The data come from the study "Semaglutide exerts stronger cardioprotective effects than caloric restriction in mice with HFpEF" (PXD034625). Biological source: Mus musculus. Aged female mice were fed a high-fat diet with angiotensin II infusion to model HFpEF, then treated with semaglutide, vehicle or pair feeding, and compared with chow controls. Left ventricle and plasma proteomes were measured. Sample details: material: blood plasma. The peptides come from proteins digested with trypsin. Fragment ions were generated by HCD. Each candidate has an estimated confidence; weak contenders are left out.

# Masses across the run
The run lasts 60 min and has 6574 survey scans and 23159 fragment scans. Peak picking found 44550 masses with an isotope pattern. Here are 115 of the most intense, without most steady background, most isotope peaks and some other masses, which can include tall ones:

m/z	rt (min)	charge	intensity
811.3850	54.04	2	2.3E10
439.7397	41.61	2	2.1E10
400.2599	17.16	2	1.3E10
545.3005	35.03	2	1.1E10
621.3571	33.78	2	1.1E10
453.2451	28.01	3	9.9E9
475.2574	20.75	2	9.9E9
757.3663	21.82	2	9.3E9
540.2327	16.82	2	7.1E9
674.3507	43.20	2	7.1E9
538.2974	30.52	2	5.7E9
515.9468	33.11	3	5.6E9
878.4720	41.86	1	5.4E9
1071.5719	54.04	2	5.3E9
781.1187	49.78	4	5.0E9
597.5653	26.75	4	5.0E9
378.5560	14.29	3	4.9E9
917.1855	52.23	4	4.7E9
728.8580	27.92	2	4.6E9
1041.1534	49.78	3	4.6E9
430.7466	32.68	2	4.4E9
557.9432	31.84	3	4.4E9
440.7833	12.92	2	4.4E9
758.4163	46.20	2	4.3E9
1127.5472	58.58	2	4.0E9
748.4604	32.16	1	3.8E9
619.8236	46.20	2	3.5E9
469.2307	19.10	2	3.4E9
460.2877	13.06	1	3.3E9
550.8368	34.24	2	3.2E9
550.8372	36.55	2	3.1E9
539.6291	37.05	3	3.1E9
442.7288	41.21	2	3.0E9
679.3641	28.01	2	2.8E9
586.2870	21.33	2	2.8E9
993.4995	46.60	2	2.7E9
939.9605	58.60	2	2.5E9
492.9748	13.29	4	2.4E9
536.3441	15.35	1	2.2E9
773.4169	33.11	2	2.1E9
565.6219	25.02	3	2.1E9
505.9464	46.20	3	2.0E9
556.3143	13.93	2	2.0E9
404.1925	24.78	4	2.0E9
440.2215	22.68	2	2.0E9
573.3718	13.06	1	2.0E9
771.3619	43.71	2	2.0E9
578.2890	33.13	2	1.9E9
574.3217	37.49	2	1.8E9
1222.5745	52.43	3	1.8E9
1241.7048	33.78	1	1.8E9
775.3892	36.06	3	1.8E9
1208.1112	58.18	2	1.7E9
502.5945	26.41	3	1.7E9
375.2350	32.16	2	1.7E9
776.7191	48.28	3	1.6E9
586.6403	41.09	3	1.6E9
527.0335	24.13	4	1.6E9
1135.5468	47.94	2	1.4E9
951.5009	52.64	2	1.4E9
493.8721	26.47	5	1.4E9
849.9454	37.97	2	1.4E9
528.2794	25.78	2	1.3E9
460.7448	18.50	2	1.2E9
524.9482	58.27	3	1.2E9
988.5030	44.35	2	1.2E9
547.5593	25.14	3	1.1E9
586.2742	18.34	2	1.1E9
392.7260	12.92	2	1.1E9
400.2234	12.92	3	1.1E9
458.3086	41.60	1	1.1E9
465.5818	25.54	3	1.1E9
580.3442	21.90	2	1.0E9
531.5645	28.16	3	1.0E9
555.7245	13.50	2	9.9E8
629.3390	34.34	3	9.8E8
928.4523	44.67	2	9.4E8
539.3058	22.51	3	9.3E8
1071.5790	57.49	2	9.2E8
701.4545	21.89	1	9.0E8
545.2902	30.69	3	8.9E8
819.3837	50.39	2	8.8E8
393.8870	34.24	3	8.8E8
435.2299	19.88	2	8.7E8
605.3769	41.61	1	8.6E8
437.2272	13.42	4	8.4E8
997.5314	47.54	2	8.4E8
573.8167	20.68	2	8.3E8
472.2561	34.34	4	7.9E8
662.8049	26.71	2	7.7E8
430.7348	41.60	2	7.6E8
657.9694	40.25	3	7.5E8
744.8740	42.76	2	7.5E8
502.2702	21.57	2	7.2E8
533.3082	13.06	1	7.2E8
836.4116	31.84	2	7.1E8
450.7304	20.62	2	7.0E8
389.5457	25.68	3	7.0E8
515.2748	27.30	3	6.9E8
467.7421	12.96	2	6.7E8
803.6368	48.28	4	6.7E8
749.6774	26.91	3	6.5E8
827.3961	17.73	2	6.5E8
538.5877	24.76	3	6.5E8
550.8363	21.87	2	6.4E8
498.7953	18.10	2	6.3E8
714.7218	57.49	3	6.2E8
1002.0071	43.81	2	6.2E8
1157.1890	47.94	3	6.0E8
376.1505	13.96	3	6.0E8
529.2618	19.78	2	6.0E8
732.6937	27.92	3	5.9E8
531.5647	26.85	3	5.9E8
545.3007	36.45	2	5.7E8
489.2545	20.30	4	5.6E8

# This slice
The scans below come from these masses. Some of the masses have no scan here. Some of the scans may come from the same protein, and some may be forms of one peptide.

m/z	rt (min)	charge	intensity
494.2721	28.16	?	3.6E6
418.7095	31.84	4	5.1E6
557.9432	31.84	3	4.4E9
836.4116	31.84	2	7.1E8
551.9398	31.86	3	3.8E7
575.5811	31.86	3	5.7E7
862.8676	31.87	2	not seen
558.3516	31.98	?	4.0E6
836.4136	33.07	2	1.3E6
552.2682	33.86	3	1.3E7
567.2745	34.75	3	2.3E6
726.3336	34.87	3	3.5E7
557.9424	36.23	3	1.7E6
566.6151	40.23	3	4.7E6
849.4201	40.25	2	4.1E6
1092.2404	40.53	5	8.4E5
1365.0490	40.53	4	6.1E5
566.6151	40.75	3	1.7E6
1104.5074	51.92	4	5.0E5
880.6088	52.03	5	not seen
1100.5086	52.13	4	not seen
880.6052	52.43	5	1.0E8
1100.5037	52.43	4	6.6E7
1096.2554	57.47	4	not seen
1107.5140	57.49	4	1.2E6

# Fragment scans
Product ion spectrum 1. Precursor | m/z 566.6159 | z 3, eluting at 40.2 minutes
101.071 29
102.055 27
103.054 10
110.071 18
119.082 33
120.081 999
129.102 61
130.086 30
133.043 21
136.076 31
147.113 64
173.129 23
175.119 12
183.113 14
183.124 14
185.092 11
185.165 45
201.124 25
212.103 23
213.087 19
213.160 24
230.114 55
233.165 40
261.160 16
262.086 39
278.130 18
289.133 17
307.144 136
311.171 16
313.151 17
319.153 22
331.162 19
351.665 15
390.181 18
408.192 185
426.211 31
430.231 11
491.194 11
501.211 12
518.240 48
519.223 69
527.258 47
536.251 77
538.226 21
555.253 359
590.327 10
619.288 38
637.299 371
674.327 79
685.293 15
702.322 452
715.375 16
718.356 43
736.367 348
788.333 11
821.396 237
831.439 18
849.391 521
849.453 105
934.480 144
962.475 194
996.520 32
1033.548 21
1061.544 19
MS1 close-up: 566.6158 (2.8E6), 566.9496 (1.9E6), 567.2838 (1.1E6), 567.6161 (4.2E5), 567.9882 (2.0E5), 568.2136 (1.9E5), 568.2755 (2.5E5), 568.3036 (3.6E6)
Assignment: [Delta:H(2)C(2)]-RENEFFIVTQTC[Carbamidomethyl]K - 0.85 or anything else - 0.15
From: Kininogen-1 (Kng1, O08677)
Explained peaks:
147.113	y1
307.144	y2
408.192	y3
536.251	y4
637.299	y5
319.153	y5++
736.367	y6
849.453	y7
996.520	y8
183.124	b1
426.211	b3
555.253	b4
278.130	b4++
702.322	b5
351.665	b5++
849.391	b6
962.475	b7
1061.544	b8
129.102	y1-H2O
130.086	y1-NH3
289.133	y2-H2O
390.181	y3-H2O
518.240	y4-H2O
519.223	y4-NH3
619.288	y5-H2O
718.356	y6-H2O
831.439	y7-H2O
538.226	b4-NH3
685.293	b5-NH3
527.258	a4
674.327	a5
821.396	a6
934.480	a7
1033.548	a8
173.129	int VT-CO
183.113	int VT-H2O
185.165	int IV-CO
201.124	int VT
212.103	int TQ-H2O
213.160	int IV
230.114	int TQ
233.165	int FI-CO
261.160	int FI
262.086	int TC[Carbamidomethyl]
313.151	int TQT-H2O
331.162	int TQT
430.231	int VTQT
491.194	int TQTC[Carbamidomethyl]
101.071	Imm-Q
102.055	Imm-E
120.081	Imm-F
133.043	Imm-C(cam)

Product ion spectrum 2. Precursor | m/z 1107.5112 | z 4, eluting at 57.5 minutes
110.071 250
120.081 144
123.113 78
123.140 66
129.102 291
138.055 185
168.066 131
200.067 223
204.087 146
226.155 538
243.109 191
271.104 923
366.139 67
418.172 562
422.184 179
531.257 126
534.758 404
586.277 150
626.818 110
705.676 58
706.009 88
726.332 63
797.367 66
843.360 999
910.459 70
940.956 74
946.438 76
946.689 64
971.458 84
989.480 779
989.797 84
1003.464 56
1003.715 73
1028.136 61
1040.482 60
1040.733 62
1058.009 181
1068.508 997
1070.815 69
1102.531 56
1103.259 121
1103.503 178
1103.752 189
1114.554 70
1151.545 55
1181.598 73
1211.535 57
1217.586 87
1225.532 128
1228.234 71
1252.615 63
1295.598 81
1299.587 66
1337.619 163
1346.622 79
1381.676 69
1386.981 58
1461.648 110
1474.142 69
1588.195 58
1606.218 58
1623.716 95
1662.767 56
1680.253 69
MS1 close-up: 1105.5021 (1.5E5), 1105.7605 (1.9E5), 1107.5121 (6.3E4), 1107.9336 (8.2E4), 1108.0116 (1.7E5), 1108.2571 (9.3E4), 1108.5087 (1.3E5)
Assignment: [Formyl]-GNAFLDTDNKIEDFTQSC[Carbamidomethyl]DLHPGDDLVEALPKPC[Carbamidomethyl]PGC[Carbamidomethyl]PR - 0.85 or anything else - 0.15
From: a variant or close relative of Kininogen-1 (Kng1, O08677)
Explained peaks:
586.277	y5
843.360	y7
422.184	y7++
971.458	y8
1068.508	y9
534.758	y9++
1181.598	y10
626.818	y11++
1381.676	y12
940.956	y17++
989.480	y18++
1058.009	y19++
705.676	y19+++
1114.554	y20++
1295.598	y23++
1070.815	y28+++
1299.587	y34+++
200.067	b2
271.104	b3
418.172	b4
531.257	b5
1217.586	b11
1346.622	b12
1461.648	b13
1225.532	b21++
1474.142	b26++
1588.195	b28++
1623.716	b29++
1680.253	b30++
243.109	a3
1103.259	precursor-NH3++++
226.155	int PK
110.071	Imm-H
120.081	Imm-F
706.009	y19+++ M+1
1103.503	precursor-NH3++++ M+1
1103.752	precursor-NH3++++ M+2

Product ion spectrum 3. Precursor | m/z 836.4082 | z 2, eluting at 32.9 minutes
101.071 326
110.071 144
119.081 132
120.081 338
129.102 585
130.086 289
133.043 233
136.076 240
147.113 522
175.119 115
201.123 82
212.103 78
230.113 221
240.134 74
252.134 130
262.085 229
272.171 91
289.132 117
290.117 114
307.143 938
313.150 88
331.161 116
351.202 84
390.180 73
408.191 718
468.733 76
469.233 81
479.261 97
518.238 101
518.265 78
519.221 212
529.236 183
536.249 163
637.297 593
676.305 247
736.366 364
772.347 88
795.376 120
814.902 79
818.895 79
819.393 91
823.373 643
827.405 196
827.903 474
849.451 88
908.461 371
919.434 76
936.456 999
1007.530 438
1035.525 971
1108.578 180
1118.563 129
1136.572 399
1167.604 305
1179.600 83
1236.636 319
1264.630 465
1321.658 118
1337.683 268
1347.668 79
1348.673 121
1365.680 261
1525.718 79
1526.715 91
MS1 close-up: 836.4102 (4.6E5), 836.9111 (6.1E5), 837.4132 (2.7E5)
Compared with scan 1, this peptide measures about 26.02 Da lighter. Recurring here: that scan's y1, y2, y3, y4, y5, y6 and y7. Shifted by that mass: that scan's b4 to 529.236, b5 to 676.305, b6 to 823.373, b7 to 936.456, b8 to 1035.525.
Assignment: RENEFFIVTQTC[Carbamidomethyl]K - 0.99
From: Kininogen-1 (Kng1, O08677)
Explained peaks:
147.113	y1
307.143	y2
408.191	y3
536.249	y4
637.297	y5
736.366	y6
849.451	y7
529.236	b4
676.305	b5
823.373	b6
936.456	b7
468.733	b7++
1035.525	b8
518.265	b8++
1136.572	b9
1264.630	b10
1365.680	b11
1525.718	b12
129.102	y1-H2O
130.086	y1-NH3
289.132	y2-H2O
290.117	y2-NH3
390.180	y3-H2O
518.238	y4-H2O
519.221	y4-NH3
919.434	b7-NH3
1118.563	b9-H2O
1347.668	b11-H2O
795.376	a6
908.461	a7
1007.530	a8
1108.578	a9
1236.636	a10
1337.683	a11
827.405	precursor-H2O++
827.903	precursor-NH3++
201.123	int VT
212.103	int TQ-H2O
230.113	int TQ
262.085	int TC[Carbamidomethyl]
313.150	int TQT-H2O
331.161	int TQT
101.071	Imm-Q
120.081	Imm-F
133.043	Imm-C(cam)
469.233	b7++ M+1
1348.673	b11-H2O M+1
1526.715	b12 M+1

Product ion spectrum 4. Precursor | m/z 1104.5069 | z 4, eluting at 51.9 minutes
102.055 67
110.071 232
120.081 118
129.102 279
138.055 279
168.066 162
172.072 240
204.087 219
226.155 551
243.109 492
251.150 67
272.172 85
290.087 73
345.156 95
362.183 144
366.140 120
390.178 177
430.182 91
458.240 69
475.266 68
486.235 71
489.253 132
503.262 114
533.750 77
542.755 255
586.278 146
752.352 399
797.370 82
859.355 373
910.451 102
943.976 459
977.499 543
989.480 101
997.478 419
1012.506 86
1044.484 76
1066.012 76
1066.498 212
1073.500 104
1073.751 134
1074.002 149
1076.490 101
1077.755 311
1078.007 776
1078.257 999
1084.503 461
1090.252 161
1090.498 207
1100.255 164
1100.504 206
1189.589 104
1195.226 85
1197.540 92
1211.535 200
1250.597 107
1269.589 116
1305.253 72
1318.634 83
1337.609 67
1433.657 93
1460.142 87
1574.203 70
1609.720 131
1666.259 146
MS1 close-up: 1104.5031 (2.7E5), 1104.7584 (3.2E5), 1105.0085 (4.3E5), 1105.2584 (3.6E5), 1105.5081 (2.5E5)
Assignment: GNAFLDTDNKIEDFTQSC[Carbamidomethyl]DLHPGDDLVEALPKP[Oxidation]C[Carbamidomethyl]PGC[Carbamidomethyl]PR - 0.30 or GNAFLDTDNKIEDFTQSC[Carbamidomethyl]DLHPGDDLVEALPKPC[Carbamidomethyl]P[Oxidation]GC[Carbamidomethyl]PR - 0.10 or anything else - 0.60
Too few site-determining ions to place the modification firmly.
From: a variant or close relative of Kininogen-1 (Kng1, O08677), if the peptide is right
Explained peaks, taking the likeliest candidate:
272.172	y2
586.278	y5
859.355	y7
430.182	y7++
1084.503	y9
542.755	y9++
997.478	y18++
1066.012	y19++
1090.252	y38++++
172.072	b2
243.109	b3
390.178	b4
503.262	b5
1189.589	b11
1318.634	b12
1433.657	b13
1211.535	b21++
1460.142	b26++
1574.203	b28++
1609.720	b29++
1666.259	b30++
486.235	b5-NH3
362.183	a4
475.266	a5
1100.255	precursor-NH3++++
102.055	Imm-E
110.071	Imm-H
120.081	Imm-F
1090.498	y38++++ M+1
1100.504	precursor-NH3++++ M+1

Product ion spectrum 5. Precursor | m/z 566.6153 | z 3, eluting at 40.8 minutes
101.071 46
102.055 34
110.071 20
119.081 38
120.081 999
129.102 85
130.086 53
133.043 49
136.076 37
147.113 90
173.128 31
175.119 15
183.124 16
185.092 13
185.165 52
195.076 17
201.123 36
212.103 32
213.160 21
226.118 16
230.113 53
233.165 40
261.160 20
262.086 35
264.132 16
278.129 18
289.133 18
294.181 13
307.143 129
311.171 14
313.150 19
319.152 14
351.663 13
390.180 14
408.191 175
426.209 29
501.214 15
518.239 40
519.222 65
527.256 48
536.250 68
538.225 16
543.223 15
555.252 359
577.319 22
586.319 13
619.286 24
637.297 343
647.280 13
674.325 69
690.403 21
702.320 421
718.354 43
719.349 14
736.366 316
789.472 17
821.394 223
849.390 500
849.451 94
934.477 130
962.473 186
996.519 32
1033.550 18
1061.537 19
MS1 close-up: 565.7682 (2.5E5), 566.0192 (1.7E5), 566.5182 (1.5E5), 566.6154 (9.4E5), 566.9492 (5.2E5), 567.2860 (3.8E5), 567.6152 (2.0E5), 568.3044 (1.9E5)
The same precursor as scan 1. Recurring here: scan 1's y2, y3, y4, y5, y5++, y6, y7 and y8.
Assignment: [Delta:H(2)C(2)]-RENEFFIVTQTC[Carbamidomethyl]K - 0.85 or anything else - 0.15
From: Kininogen-1 (Kng1, O08677)
Explained peaks:
147.113	y1
307.143	y2
408.191	y3
536.250	y4
637.297	y5
319.152	y5++
736.366	y6
849.451	y7
996.519	y8
183.124	b1
426.209	b3
555.252	b4
278.129	b4++
702.320	b5
351.663	b5++
849.390	b6
962.473	b7
1061.537	b8
129.102	y1-H2O
130.086	y1-NH3
289.133	y2-H2O
390.180	y3-H2O
518.239	y4-H2O
519.222	y4-NH3
619.286	y5-H2O
718.354	y6-H2O
538.225	b4-NH3
527.256	a4
674.325	a5
821.394	a6
934.477	a7
1033.550	a8
173.128	int VT-CO
185.165	int IV-CO
201.123	int VT
212.103	int TQ-H2O
213.160	int IV
230.113	int TQ
233.165	int FI-CO
261.160	int FI
262.086	int TC[Carbamidomethyl]
101.071	Imm-Q
102.055	Imm-E
120.081	Imm-F
133.043	Imm-C(cam)

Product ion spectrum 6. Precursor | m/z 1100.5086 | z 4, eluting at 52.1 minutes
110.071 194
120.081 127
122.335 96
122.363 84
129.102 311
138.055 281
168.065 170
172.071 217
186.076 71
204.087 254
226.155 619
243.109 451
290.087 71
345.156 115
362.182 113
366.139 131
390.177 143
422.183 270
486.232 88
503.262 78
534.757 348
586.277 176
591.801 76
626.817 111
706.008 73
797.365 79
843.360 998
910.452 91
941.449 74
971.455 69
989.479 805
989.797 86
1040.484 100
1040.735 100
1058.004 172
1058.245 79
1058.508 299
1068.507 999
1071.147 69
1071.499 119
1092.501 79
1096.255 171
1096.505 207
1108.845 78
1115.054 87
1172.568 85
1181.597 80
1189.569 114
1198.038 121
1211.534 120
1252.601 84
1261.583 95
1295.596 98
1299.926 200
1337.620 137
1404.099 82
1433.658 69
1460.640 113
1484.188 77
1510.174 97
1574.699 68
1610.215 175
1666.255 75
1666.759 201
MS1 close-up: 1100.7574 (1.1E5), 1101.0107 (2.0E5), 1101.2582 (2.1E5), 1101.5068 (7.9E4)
Relative to scan 2, this peptide measures about 28.01 Da lighter. Shared peaks include that scan's y8, y9, y9++, y10, y11++, y18++, y19++ and y23++. Shifted by that mass, divided by the ion's charge: that scan's b13 to 1433.658, b21++ to 1211.534, b30++ to 1666.255.
Assignment: GNAFLDTDNKIEDFTQSC[Carbamidomethyl]DLHPGDDLVEALPKPC[Carbamidomethyl]PGC[Carbamidomethyl]PR - 0.90
From: a variant or close relative of Kininogen-1 (Kng1, O08677)
Explained peaks:
586.277	y5
843.360	y7
422.183	y7++
971.455	y8
486.232	y8++
1068.507	y9
534.757	y9++
1181.597	y10
626.817	y11++
989.479	y18++
1058.004	y19++
1295.596	y23++
172.071	b2
243.109	b3
390.177	b4
503.262	b5
1433.658	b13
1211.534	b21++
1666.255	b30++
1172.568	b11-NH3
362.182	a4
1096.255	precursor-NH3++++
226.155	int PK
110.071	Imm-H
120.081	Imm-F
1058.508	y19++ M+1
1096.505	precursor-NH3++++ M+1
1666.759	b30++ M+1

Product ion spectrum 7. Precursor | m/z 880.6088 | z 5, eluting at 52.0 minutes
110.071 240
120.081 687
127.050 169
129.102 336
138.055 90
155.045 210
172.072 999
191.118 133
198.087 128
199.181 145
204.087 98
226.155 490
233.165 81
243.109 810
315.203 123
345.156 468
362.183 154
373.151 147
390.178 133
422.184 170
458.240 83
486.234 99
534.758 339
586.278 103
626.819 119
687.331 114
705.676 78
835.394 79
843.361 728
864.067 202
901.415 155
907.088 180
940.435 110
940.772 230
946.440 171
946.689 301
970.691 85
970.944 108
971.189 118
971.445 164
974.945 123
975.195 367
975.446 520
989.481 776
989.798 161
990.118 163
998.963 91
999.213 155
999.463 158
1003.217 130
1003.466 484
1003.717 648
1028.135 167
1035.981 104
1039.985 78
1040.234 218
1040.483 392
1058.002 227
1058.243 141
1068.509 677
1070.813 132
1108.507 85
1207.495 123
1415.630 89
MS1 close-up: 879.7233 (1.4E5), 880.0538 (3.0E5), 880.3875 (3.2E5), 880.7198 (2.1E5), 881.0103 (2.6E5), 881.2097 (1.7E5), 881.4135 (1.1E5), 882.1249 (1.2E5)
Same neutral mass as scan 6, at another charge and at about the same time. Recurring here: scan 6's y7, y7++, y8++, y9, y9++, y11++, y18++ and y19++.
Assignment: GNAFLDTDNKIEDFTQSC[Carbamidomethyl]DLHPGDDLVEALPKPC[Carbamidomethyl]PGC[Carbamidomethyl]PR - 0.90
From: a variant or close relative of Kininogen-1 (Kng1, O08677)
Explained peaks:
586.278	y5
843.361	y7
422.184	y7++
486.234	y8++
1068.509	y9
534.758	y9++
626.819	y11++
989.481	y18++
1058.002	y19++
705.676	y19+++
864.067	y23+++
940.435	y25+++
1070.813	y28+++
1108.507	y29+++
172.072	b2
243.109	b3
390.178	b4
155.045	b2-NH3
373.151	b4-NH3
362.183	a4
226.155	int PK
110.071	Imm-H
120.081	Imm-F
940.772	y25+++ M+1

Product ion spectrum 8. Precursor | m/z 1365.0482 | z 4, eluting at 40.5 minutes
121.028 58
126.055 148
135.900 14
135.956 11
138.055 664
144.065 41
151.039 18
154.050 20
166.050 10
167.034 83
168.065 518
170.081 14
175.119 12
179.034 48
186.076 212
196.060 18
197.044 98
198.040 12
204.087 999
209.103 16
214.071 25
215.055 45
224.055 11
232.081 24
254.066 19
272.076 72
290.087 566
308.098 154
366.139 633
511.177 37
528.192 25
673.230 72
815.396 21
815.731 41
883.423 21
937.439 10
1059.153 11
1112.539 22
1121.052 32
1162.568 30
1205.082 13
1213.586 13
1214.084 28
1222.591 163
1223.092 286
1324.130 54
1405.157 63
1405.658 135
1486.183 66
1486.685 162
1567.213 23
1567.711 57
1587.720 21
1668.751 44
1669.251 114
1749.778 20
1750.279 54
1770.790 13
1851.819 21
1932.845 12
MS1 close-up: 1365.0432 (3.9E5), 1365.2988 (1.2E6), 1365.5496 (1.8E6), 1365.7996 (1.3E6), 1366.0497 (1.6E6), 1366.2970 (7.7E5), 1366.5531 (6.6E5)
Assignment: no confident match

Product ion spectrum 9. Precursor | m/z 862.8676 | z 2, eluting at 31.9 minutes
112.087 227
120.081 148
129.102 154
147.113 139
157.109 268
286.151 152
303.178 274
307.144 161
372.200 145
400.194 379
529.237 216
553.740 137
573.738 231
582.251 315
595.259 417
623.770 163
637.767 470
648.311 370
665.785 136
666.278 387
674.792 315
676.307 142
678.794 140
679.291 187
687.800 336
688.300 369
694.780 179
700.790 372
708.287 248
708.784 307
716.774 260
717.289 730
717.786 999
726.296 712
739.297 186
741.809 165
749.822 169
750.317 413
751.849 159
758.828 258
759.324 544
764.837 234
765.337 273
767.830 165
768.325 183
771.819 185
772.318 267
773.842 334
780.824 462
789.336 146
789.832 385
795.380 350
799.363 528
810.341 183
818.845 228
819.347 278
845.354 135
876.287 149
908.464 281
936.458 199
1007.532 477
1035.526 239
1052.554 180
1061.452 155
Assignment: unidentified

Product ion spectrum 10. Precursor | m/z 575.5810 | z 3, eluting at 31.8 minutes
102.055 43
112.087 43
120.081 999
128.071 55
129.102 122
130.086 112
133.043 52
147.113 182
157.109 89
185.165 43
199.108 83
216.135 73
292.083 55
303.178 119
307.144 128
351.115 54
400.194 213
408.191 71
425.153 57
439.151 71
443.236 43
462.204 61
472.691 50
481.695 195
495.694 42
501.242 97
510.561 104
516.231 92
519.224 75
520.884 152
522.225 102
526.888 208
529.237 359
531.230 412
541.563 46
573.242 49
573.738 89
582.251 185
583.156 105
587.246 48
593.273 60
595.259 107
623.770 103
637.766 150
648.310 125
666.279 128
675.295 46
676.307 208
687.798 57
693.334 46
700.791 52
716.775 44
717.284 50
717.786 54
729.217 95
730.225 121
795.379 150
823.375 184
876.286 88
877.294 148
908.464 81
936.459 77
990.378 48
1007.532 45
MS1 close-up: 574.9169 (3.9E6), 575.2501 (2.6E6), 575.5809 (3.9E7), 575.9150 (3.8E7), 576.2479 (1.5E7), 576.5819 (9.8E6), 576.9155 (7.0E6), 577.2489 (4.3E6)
Assignment: no reliable match

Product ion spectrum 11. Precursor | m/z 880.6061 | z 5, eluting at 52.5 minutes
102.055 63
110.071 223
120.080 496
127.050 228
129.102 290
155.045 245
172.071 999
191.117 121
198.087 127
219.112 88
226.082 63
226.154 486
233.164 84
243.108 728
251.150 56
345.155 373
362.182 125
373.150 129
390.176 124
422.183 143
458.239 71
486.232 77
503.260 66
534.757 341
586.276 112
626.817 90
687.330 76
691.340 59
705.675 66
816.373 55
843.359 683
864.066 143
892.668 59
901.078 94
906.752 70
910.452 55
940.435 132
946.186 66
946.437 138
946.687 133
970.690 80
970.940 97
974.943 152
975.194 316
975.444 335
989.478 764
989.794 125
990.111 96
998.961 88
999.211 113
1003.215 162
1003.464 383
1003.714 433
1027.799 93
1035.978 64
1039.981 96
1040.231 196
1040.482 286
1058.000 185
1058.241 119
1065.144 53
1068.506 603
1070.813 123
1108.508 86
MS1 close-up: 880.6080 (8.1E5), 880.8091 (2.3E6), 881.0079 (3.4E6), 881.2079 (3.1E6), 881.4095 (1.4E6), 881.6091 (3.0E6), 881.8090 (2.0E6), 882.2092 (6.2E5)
Same neutral mass as scan 6, at another charge and at about the same time. Recurring here: that scan's y7, y7++, y8++, y9, y9++, y11++, y18++ and y19++.
Assignment: GNAFLDTDNKIEDFTQSC[Carbamidomethyl]DLHPGDDLVEALPKPC[Carbamidomethyl]PGC[Carbamidomethyl]PR - 0.90
From: a variant or close relative of Kininogen-1 (Kng1, O08677)
Explained peaks:
586.276	y5
843.359	y7
422.183	y7++
486.232	y8++
1068.506	y9
534.757	y9++
626.817	y11++
691.340	y12++
989.478	y18++
1058.000	y19++
705.675	y19+++
864.066	y23+++
906.752	y24+++
940.435	y25+++
1027.799	y27+++
1070.813	y28+++
1108.508	y29+++
172.071	b2
243.108	b3
390.176	b4
503.260	b5
155.045	b2-NH3
226.082	b3-NH3
373.150	b4-NH3
362.182	a4
191.117	int AF-CO
219.112	int AF
226.154	int PK
251.150	int LH
102.055	Imm-E
110.071	Imm-H
120.080	Imm-F

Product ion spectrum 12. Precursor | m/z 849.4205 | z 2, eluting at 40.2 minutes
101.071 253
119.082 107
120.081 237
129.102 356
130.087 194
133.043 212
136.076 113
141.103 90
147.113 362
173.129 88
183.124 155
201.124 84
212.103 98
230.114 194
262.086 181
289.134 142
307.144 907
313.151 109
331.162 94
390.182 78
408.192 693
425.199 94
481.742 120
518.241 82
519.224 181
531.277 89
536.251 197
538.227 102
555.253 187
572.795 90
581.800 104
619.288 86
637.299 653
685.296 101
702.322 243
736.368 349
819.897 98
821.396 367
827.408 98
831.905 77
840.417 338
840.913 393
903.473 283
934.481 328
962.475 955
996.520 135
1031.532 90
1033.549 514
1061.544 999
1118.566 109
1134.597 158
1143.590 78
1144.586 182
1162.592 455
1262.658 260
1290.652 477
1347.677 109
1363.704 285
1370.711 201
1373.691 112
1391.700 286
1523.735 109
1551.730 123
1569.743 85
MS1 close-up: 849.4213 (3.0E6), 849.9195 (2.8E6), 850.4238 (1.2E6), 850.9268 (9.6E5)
Same neutral mass as scan 1, in a different charge state and at about the same time. Recurring here: scan 1's b8, y1, y2, y3, y4, y5, y6 and y8.
Assignment: [Delta:H(2)C(2)]-RENEFFIVTQTC[Carbamidomethyl]K - 0.80 or anything else - 0.20
From: Kininogen-1 (Kng1, O08677), if the peptide is right
Explained peaks:
147.113	y1
307.144	y2
408.192	y3
536.251	y4
637.299	y5
736.368	y6
996.520	y8
1143.590	y9
183.124	b1
555.253	b4
702.322	b5
425.199	b6++
962.475	b7
481.742	b7++
1061.544	b8
531.277	b8++
1162.592	b9
581.800	b9++
1290.652	b10
1391.700	b11
1551.730	b12
129.102	y1-H2O
130.087	y1-NH3
289.134	y2-H2O
390.182	y3-H2O
518.241	y4-H2O
519.224	y4-NH3
619.288	y5-H2O
538.227	b4-NH3
685.296	b5-NH3
1144.586	b9-H2O
572.795	b9-H2O++
1373.691	b11-H2O
934.481	a7
1033.549	a8
1134.597	a9
1262.658	a10
1363.704	a11
1523.735	a12
840.417	precursor-H2O++
840.913	precursor-NH3++
173.129	int VT-CO
201.124	int VT
212.103	int TQ-H2O
230.114	int TQ
262.086	int TC[Carbamidomethyl]
313.151	int TQT-H2O
331.162	int TQT
101.071	Imm-Q
120.081	Imm-F
133.043	Imm-C(cam)

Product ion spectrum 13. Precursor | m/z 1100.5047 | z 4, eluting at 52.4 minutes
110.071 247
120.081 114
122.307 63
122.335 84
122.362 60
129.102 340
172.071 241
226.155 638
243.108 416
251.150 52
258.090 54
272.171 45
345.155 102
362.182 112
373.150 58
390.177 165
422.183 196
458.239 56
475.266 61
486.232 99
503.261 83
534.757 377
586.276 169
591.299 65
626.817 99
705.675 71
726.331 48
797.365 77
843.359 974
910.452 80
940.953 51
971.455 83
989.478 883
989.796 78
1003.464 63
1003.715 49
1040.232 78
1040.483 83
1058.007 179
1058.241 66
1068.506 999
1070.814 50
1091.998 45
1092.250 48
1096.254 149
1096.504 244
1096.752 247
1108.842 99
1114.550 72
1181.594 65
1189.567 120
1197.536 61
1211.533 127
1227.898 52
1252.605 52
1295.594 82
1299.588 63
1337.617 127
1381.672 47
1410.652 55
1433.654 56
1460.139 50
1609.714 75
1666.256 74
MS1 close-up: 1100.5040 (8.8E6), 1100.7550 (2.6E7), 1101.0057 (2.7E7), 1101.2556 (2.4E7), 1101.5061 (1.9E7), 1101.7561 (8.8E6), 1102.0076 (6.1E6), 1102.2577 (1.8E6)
The same neutral mass as scan 11, in a different charge state and at about the same time. Recurring here: scan 11's y8++, y9, y9++, y11++, y18++, y19++, y19+++ and y28+++.
Assignment: GNAFLDTDNKIEDFTQSC[Carbamidomethyl]DLHPGDDLVEALPKPC[Carbamidomethyl]PGC[Carbamidomethyl]PR - 0.99
From: a variant or close relative of Kininogen-1 (Kng1, O08677)
Explained peaks:
272.171	y2
586.276	y5
843.359	y7
422.183	y7++
971.455	y8
486.232	y8++
1068.506	y9
534.757	y9++
1181.594	y10
591.299	y10++
626.817	y11++
1381.672	y12
940.953	y17++
989.478	y18++
1058.007	y19++
705.675	y19+++
1114.550	y20++
1295.594	y23++
1070.814	y28+++
1299.588	y34+++
172.071	b2
243.108	b3
390.177	b4
503.261	b5
1433.654	b13
1211.533	b21++
1460.139	b26++
1609.714	b29++
1666.256	b30++
373.150	b4-NH3
362.182	a4
475.266	a5
1096.254	precursor-NH3++++
226.155	int PK
251.150	int LH
258.090	int PC[Carbamidomethyl]
110.071	Imm-H
120.081	Imm-F
1096.504	precursor-NH3++++ M+1
1096.752	precursor-NH3++++ M+2

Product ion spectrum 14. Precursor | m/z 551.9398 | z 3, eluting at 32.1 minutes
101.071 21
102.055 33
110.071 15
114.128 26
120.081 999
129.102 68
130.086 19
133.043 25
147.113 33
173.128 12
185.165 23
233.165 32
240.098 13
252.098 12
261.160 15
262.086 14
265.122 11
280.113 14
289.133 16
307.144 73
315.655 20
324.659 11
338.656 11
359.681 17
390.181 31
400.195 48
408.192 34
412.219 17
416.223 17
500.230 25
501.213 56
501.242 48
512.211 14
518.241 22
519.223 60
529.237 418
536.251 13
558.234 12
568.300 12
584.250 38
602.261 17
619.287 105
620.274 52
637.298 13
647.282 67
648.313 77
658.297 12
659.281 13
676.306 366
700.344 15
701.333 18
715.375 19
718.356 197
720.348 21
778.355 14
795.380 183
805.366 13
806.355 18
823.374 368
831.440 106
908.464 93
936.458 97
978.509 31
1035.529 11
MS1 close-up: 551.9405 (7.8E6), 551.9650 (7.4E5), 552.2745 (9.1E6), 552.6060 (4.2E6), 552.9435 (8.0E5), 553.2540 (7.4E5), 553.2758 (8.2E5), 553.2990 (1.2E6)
Assignment: no peptide assigned

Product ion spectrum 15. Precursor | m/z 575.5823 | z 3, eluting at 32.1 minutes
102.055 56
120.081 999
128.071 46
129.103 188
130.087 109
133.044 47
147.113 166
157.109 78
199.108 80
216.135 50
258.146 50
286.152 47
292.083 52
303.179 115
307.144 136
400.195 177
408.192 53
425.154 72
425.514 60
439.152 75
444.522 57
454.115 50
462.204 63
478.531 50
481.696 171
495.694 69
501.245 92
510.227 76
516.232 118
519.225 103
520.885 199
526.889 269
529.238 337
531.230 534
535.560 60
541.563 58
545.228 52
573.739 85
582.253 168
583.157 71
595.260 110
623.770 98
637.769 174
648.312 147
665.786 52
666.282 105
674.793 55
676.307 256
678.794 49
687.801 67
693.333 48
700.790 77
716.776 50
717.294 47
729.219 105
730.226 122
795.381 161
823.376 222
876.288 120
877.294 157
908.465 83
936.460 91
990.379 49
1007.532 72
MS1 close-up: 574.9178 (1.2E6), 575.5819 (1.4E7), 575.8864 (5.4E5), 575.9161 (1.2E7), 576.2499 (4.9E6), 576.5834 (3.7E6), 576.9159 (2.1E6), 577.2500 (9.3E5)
Assignment: no peptide assigned

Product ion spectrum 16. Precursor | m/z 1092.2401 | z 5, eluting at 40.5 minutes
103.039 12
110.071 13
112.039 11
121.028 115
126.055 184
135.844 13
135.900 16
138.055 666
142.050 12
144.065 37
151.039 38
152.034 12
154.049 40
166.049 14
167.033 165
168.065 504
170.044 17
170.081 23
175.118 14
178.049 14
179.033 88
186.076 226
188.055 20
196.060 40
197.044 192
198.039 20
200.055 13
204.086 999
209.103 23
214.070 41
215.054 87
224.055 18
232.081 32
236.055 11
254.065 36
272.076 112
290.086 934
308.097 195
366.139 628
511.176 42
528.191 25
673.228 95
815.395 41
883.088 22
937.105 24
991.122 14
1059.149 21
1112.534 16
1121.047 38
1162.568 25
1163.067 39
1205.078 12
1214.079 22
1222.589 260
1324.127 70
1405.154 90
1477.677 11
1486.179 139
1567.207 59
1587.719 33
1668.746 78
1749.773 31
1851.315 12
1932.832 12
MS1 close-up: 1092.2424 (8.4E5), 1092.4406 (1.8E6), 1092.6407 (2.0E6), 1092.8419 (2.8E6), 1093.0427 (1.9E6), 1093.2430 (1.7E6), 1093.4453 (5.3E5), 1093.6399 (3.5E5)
Assignment: no reliable match

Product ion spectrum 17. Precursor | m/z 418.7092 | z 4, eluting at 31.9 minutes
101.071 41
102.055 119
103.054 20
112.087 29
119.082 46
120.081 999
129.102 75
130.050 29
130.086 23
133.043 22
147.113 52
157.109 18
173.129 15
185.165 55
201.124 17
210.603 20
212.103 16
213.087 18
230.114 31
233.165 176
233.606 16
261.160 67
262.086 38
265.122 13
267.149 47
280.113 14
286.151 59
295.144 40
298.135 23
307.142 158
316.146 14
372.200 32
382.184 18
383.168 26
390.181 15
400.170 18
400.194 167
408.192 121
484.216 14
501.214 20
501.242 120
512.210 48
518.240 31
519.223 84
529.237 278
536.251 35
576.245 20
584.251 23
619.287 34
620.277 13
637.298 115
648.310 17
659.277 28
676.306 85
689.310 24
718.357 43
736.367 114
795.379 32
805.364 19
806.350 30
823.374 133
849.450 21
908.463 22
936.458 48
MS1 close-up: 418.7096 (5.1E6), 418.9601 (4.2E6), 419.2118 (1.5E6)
Same neutral mass as scan 3, at another charge. Shared peaks include scan 3's b7, y1, y2, y3, y4, y5, y6 and y7.
Assignment: RENEFFIVTQTC[Carbamidomethyl]K - 0.99
From: Kininogen-1 (Kng1, O08677)
Explained peaks:
147.113	y1
307.142	y2
408.192	y3
536.251	y4
637.298	y5
736.367	y6
849.450	y7
286.151	b2
400.194	b3
529.237	b4
265.122	b4++
676.306	b5
823.374	b6
936.458	b7
129.102	y1-H2O
130.086	y1-NH3
390.181	y3-H2O
518.240	y4-H2O
519.223	y4-NH3
619.287	y5-H2O
620.277	y5-NH3
718.357	y6-H2O
382.184	b3-H2O
383.168	b3-NH3
512.210	b4-NH3
659.277	b5-NH3
805.364	b6-H2O
806.350	b6-NH3
372.200	a3
501.242	a4
648.310	a5
795.379	a6
908.463	a7
173.129	int VT-CO
201.124	int VT
212.103	int TQ-H2O
230.114	int TQ
233.165	int FI-CO
261.160	int FI
262.086	int TC[Carbamidomethyl]
267.149	int FF-CO
295.144	int FF
101.071	Imm-Q
102.055	Imm-E
112.087	Imm-R-NH3
120.081	Imm-F
133.043	Imm-C(cam)

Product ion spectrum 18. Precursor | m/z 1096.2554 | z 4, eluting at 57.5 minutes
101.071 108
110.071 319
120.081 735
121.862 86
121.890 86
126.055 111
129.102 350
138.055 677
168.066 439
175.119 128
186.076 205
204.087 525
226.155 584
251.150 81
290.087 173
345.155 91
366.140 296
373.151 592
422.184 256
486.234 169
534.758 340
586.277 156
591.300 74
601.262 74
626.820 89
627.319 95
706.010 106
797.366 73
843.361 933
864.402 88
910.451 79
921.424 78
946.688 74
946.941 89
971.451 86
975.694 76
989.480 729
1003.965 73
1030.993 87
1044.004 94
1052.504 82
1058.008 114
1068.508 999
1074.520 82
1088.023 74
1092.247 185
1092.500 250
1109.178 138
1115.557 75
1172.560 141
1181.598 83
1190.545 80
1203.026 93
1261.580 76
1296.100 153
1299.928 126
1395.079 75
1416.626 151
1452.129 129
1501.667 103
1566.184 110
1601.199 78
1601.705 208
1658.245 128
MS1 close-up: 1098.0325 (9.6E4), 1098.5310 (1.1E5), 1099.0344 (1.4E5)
Assignment: GN[Ammonia-loss]AFLDTDNKIEDFTQSC[Carbamidomethyl]DLHPGDDLVEALPKPC[Carbamidomethyl]PGC[Carbamidomethyl]PR - 0.35 or anything else - 0.65
From: a variant or close relative of Kininogen-1 (Kng1, O08677), if the peptide is right
Explained peaks:
175.119	y1
586.277	y5
843.361	y7
422.184	y7++
971.451	y8
1068.508	y9
534.758	y9++
1181.598	y10
591.300	y10++
626.820	y11++
989.480	y18++
1058.008	y19++
373.151	b4
486.234	b5
601.262	b6
1172.560	b11
1416.626	b13
1203.026	b21++
1395.079	b25++
1601.199	b29++
345.155	a4
226.155	int PK
251.150	int LH
101.071	Imm-Q
110.071	Imm-H
120.081	Imm-F
627.319	y11++ M+1
1601.705	b29++ M+1

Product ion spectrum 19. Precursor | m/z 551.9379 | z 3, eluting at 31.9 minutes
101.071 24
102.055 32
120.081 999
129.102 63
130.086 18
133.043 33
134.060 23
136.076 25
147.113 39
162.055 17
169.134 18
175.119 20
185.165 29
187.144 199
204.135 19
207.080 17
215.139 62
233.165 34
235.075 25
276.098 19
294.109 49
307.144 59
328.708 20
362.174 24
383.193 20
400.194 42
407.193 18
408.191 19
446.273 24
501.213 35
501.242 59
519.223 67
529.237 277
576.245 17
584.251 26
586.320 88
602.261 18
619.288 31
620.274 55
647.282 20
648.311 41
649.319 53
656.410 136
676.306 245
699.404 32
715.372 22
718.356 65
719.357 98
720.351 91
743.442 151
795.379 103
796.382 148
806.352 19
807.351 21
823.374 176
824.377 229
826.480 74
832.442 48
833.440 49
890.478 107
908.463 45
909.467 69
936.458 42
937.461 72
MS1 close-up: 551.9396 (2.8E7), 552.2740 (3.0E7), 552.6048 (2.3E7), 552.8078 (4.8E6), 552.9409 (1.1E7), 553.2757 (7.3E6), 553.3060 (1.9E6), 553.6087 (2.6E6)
Relative to scan 3, the neutral mass is about 18.01 Da lighter. The peaks in common include that scan's b4, b5, b6, b7, y1, y2 and y3. Shifted by that mass: scan 3's y5 to 619.288, y6 to 718.356.
Assignment: RENEFFIVT[Dehydrated]QTC[Carbamidomethyl]K - 0.85 or anything else - 0.15
From: Kininogen-1 (Kng1, O08677)
Explained peaks:
147.113	y1
307.144	y2
408.191	y3
619.288	y5
718.356	y6
400.194	b3
529.237	b4
676.306	b5
823.374	b6
936.458	b7
129.102	y1-H2O
130.086	y1-NH3
519.223	y4-NH3
602.261	y5-NH3
806.352	b6-NH3
501.242	a4
648.311	a5
795.379	a6
908.463	a7
101.071	Imm-Q
102.055	Imm-E
120.081	Imm-F
133.043	Imm-C(cam)

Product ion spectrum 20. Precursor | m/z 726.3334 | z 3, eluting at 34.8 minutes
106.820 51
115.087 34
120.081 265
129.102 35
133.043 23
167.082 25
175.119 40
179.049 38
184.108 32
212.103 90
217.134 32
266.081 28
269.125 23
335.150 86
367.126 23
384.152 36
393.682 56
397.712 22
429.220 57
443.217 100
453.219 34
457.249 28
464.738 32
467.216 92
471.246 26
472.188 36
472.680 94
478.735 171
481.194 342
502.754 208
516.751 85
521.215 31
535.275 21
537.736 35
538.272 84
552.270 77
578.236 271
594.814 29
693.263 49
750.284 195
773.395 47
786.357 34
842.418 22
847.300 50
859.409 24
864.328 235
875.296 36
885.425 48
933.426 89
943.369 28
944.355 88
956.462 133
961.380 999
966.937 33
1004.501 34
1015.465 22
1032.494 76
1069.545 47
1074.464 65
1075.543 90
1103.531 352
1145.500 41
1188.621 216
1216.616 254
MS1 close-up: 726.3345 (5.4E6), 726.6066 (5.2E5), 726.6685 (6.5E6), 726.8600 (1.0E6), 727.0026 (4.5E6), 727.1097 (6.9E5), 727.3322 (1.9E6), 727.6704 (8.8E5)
Assignment: FPSLRGDC[Carbamidomethyl]VALPNGDGGEC[Carbamidomethyl]R - 0.99
From: a variant or close relative of Kininogen-1 (Kng1, O08677)
Explained peaks:
175.119	y1
335.150	y2
521.215	y4
578.236	y5
693.263	y6
750.284	y7
864.328	y8
961.380	y9
481.194	y9++
1074.464	y10
537.736	y10++
1145.500	y11
966.937	y18++
1015.465	y19++
773.395	b7
933.426	b8
467.216	b8++
1032.494	b9
516.751	b9++
1103.531	b10
552.270	b10++
1216.616	b11
847.300	y8-NH3
943.369	y9-H2O
944.355	y9-NH3
472.188	y9-H2O++
472.680	y9-NH3++
217.134	a2
1004.501	a9
1075.543	a10
1188.621	a11
184.108	int PN-CO
212.103	int PN
269.125	int PNG
384.152	int PNGD
120.081	Imm-F
133.043	Imm-C(cam)

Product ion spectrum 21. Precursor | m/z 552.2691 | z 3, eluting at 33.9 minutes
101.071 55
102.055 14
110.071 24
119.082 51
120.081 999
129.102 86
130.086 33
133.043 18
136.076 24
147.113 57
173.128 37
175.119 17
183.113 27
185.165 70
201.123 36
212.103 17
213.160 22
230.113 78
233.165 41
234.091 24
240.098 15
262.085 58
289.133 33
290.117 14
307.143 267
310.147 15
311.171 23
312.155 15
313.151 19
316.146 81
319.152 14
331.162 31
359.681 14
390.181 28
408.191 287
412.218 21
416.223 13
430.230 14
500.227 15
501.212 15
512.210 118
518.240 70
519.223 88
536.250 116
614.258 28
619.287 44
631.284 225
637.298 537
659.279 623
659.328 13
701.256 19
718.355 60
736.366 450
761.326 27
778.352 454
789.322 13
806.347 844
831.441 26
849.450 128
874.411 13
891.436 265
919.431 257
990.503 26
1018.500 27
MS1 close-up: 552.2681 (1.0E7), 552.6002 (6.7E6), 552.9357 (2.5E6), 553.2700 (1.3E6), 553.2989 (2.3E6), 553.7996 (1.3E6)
Relative to scan 3, the neutral mass is about 17.02 Da lighter. Recurring here: that scan's y1, y2, y3, y4, y5, y6 and y7. Moved by the same mass: that scan's b4 to 512.210, b5 to 659.279, b6 to 806.347, b7 to 919.431, b8 to 1018.500.
Assignment: REN[Ammonia-loss]EFFIVTQTC[Carbamidomethyl]K - 0.70 or anything else - 0.30
From: Kininogen-1 (Kng1, O08677), if the peptide is right
Explained peaks:
147.113	y1
307.143	y2
408.191	y3
536.250	y4
637.298	y5
319.152	y5++
736.366	y6
849.450	y7
512.210	b4
659.279	b5
806.347	b6
919.431	b7
1018.500	b8
129.102	y1-H2O
130.086	y1-NH3
289.133	y2-H2O
290.117	y2-NH3
390.181	y3-H2O
518.240	y4-H2O
519.223	y4-NH3
619.287	y5-H2O
310.147	y5-H2O++
718.355	y6-H2O
359.681	y6-H2O++
831.441	y7-H2O
416.223	y7-H2O++
789.322	b6-NH3
631.284	a5
778.352	a6
891.436	a7
990.503	a8
173.128	int VT-CO
183.113	int VT-H2O
185.165	int IV-CO
201.123	int VT
212.103	int TQ-H2O
213.160	int IV
230.113	int TQ
234.091	int TC[Carbamidomethyl]-CO
262.085	int TC[Carbamidomethyl]
313.151	int TQT-H2O
331.162	int TQT
430.230	int VTQT
101.071	Imm-Q
102.055	Imm-E
120.081	Imm-F
133.043	Imm-C(cam)

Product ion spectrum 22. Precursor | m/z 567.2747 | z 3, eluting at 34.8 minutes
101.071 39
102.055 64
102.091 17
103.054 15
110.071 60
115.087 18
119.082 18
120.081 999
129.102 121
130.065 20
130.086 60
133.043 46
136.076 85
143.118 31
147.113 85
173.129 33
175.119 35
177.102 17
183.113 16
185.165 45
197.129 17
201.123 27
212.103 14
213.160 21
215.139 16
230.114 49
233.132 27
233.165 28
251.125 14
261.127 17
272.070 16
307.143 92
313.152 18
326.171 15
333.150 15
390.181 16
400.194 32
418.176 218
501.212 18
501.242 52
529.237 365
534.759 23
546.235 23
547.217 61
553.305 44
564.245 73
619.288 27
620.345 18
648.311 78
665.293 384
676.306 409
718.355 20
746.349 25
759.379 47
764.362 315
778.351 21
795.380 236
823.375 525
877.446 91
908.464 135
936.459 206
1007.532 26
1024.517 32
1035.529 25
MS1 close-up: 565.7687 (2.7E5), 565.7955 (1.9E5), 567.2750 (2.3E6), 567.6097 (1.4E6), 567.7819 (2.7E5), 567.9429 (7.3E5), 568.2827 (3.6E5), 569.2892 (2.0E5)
Relative to scan 17, this peptide measures about 27.99 Da heavier. Recurring here: that scan's b3, b4, b5, b6, b7, y1 and y2. Moved by the same mass: scan 17's y4 to 564.245, y5 to 665.293, y6 to 764.362, y7 to 877.446.
Assignment: RENEFFIVTQT[Formyl]C[Carbamidomethyl]K - 0.85 or anything else - 0.15
From: Kininogen-1 (Kng1, O08677)
Explained peaks:
147.113	y1
307.143	y2
564.245	y4
665.293	y5
333.150	y5++
764.362	y6
877.446	y7
1024.517	y8
400.194	b3
529.237	b4
676.306	b5
823.375	b6
936.459	b7
1035.529	b8
129.102	y1-H2O
130.086	y1-NH3
418.176	y3-H2O
546.235	y4-H2O
547.217	y4-NH3
746.349	y6-H2O
501.242	a4
648.311	a5
795.380	a6
908.464	a7
1007.532	a8
173.129	int VT-CO
183.113	int VT-H2O
185.165	int IV-CO
201.123	int VT
212.103	int TQ-H2O
213.160	int IV
230.114	int TQ
101.071	Imm-Q
102.055	Imm-E
120.081	Imm-F
133.043	Imm-C(cam)

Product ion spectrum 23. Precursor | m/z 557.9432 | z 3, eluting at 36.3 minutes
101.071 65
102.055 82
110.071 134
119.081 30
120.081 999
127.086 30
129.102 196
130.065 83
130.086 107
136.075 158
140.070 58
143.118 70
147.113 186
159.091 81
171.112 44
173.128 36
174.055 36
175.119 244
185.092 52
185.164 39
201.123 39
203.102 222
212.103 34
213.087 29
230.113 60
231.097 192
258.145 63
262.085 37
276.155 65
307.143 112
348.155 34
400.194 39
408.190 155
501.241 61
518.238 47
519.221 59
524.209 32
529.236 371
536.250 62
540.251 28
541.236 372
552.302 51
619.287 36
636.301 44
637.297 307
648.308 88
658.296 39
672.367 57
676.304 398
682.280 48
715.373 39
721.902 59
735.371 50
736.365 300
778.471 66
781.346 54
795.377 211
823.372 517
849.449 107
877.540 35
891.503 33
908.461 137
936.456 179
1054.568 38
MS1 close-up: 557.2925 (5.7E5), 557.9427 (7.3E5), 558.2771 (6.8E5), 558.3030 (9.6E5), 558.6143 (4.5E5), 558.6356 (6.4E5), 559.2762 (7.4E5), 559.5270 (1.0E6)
Same neutral mass as scan 17, in a different charge state, but 4 min later. Shared peaks include that scan's b7, y1, y2, y3, y4, y5, y6 and y7.
Assignment: RENEFFIVTQTC[Carbamidomethyl]K - 0.99
From: Kininogen-1 (Kng1, O08677)
Explained peaks:
147.113	y1
307.143	y2
408.190	y3
536.250	y4
637.297	y5
736.365	y6
849.449	y7
400.194	b3
529.236	b4
676.304	b5
823.372	b6
936.456	b7
129.102	y1-H2O
130.086	y1-NH3
518.238	y4-H2O
519.221	y4-NH3
619.287	y5-H2O
658.296	b5-H2O
501.241	a4
648.308	a5
795.377	a6
908.461	a7
173.128	int VT-CO
201.123	int VT
212.103	int TQ-H2O
230.113	int TQ
262.085	int TC[Carbamidomethyl]
101.071	Imm-Q
102.055	Imm-E
120.081	Imm-F

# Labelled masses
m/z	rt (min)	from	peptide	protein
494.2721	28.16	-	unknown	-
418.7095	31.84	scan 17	RENEFFIVTQTC[Carbamidomethyl]K	Kng1
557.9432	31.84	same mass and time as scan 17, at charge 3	RENEFFIVTQTC[Carbamidomethyl]K	Kng1
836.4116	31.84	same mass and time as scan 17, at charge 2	RENEFFIVTQTC[Carbamidomethyl]K	Kng1
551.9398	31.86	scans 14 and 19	RENEFFIVT[Dehydrated]QTC[Carbamidomethyl]K	Kng1
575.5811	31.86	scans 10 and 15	unknown	-
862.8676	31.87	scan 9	unknown	-
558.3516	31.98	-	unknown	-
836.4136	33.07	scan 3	RENEFFIVTQTC[Carbamidomethyl]K	Kng1
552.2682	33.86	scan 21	REN[Ammonia-loss]EFFIVTQTC[Carbamidomethyl]K (uncertain)	Kng1, if the peptide is right
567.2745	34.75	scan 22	RENEFFIVTQT[Formyl]C[Carbamidomethyl]K	Kng1
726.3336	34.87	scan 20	FPSLRGDC[Carbamidomethyl]VALPNGDGGEC[Carbamidomethyl]R	a variant or close relative of Kng1
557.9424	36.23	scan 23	RENEFFIVTQTC[Carbamidomethyl]K	Kng1
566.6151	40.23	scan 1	[Delta:H(2)C(2)]-RENEFFIVTQTC[Carbamidomethyl]K	Kng1
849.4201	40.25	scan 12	[Delta:H(2)C(2)]-RENEFFIVTQTC[Carbamidomethyl]K (uncertain)	Kng1, if the peptide is right
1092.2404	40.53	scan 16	unknown	-
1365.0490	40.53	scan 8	unknown	-
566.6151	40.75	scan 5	[Delta:H(2)C(2)]-RENEFFIVTQTC[Carbamidomethyl]K	Kng1
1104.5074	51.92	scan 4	GNAFLDTDNKIEDFTQSC[Carbamidomethyl]DLHPGDDLVEALPKP[Oxidation]C[Carbamidomethyl]PGC[Carbamidomethyl]PR (only a guess)	a variant or close relative of Kng1, if the peptide is right
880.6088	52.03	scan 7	GNAFLDTDNKIEDFTQSC[Carbamidomethyl]DLHPGDDLVEALPKPC[Carbamidomethyl]PGC[Carbamidomethyl]PR	a variant or close relative of Kng1
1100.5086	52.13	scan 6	GNAFLDTDNKIEDFTQSC[Carbamidomethyl]DLHPGDDLVEALPKPC[Carbamidomethyl]PGC[Carbamidomethyl]PR	a variant or close relative of Kng1
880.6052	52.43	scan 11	GNAFLDTDNKIEDFTQSC[Carbamidomethyl]DLHPGDDLVEALPKPC[Carbamidomethyl]PGC[Carbamidomethyl]PR	a variant or close relative of Kng1
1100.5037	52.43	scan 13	GNAFLDTDNKIEDFTQSC[Carbamidomethyl]DLHPGDDLVEALPKPC[Carbamidomethyl]PGC[Carbamidomethyl]PR	a variant or close relative of Kng1
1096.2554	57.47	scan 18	GN[Ammonia-loss]AFLDTDNKIEDFTQSC[Carbamidomethyl]DLHPGDDLVEALPKPC[Carbamidomethyl]PGC[Carbamidomethyl]PR (only a guess)	a variant or close relative of Kng1, if the peptide is right
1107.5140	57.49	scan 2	[Formyl]-GNAFLDTDNKIEDFTQSC[Carbamidomethyl]DLHPGDDLVEALPKPC[Carbamidomethyl]PGC[Carbamidomethyl]PR	a variant or close relative of Kng1

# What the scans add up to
- Scans 1, 2, 3, 5, 6, 7, 11, 13, 17, 19, 20, 22 and 23: 3 peptides of Kininogen-1 (Kng1, O08677) or of its close relatives. Scans 4, 12, 18 and 21 may belong here too.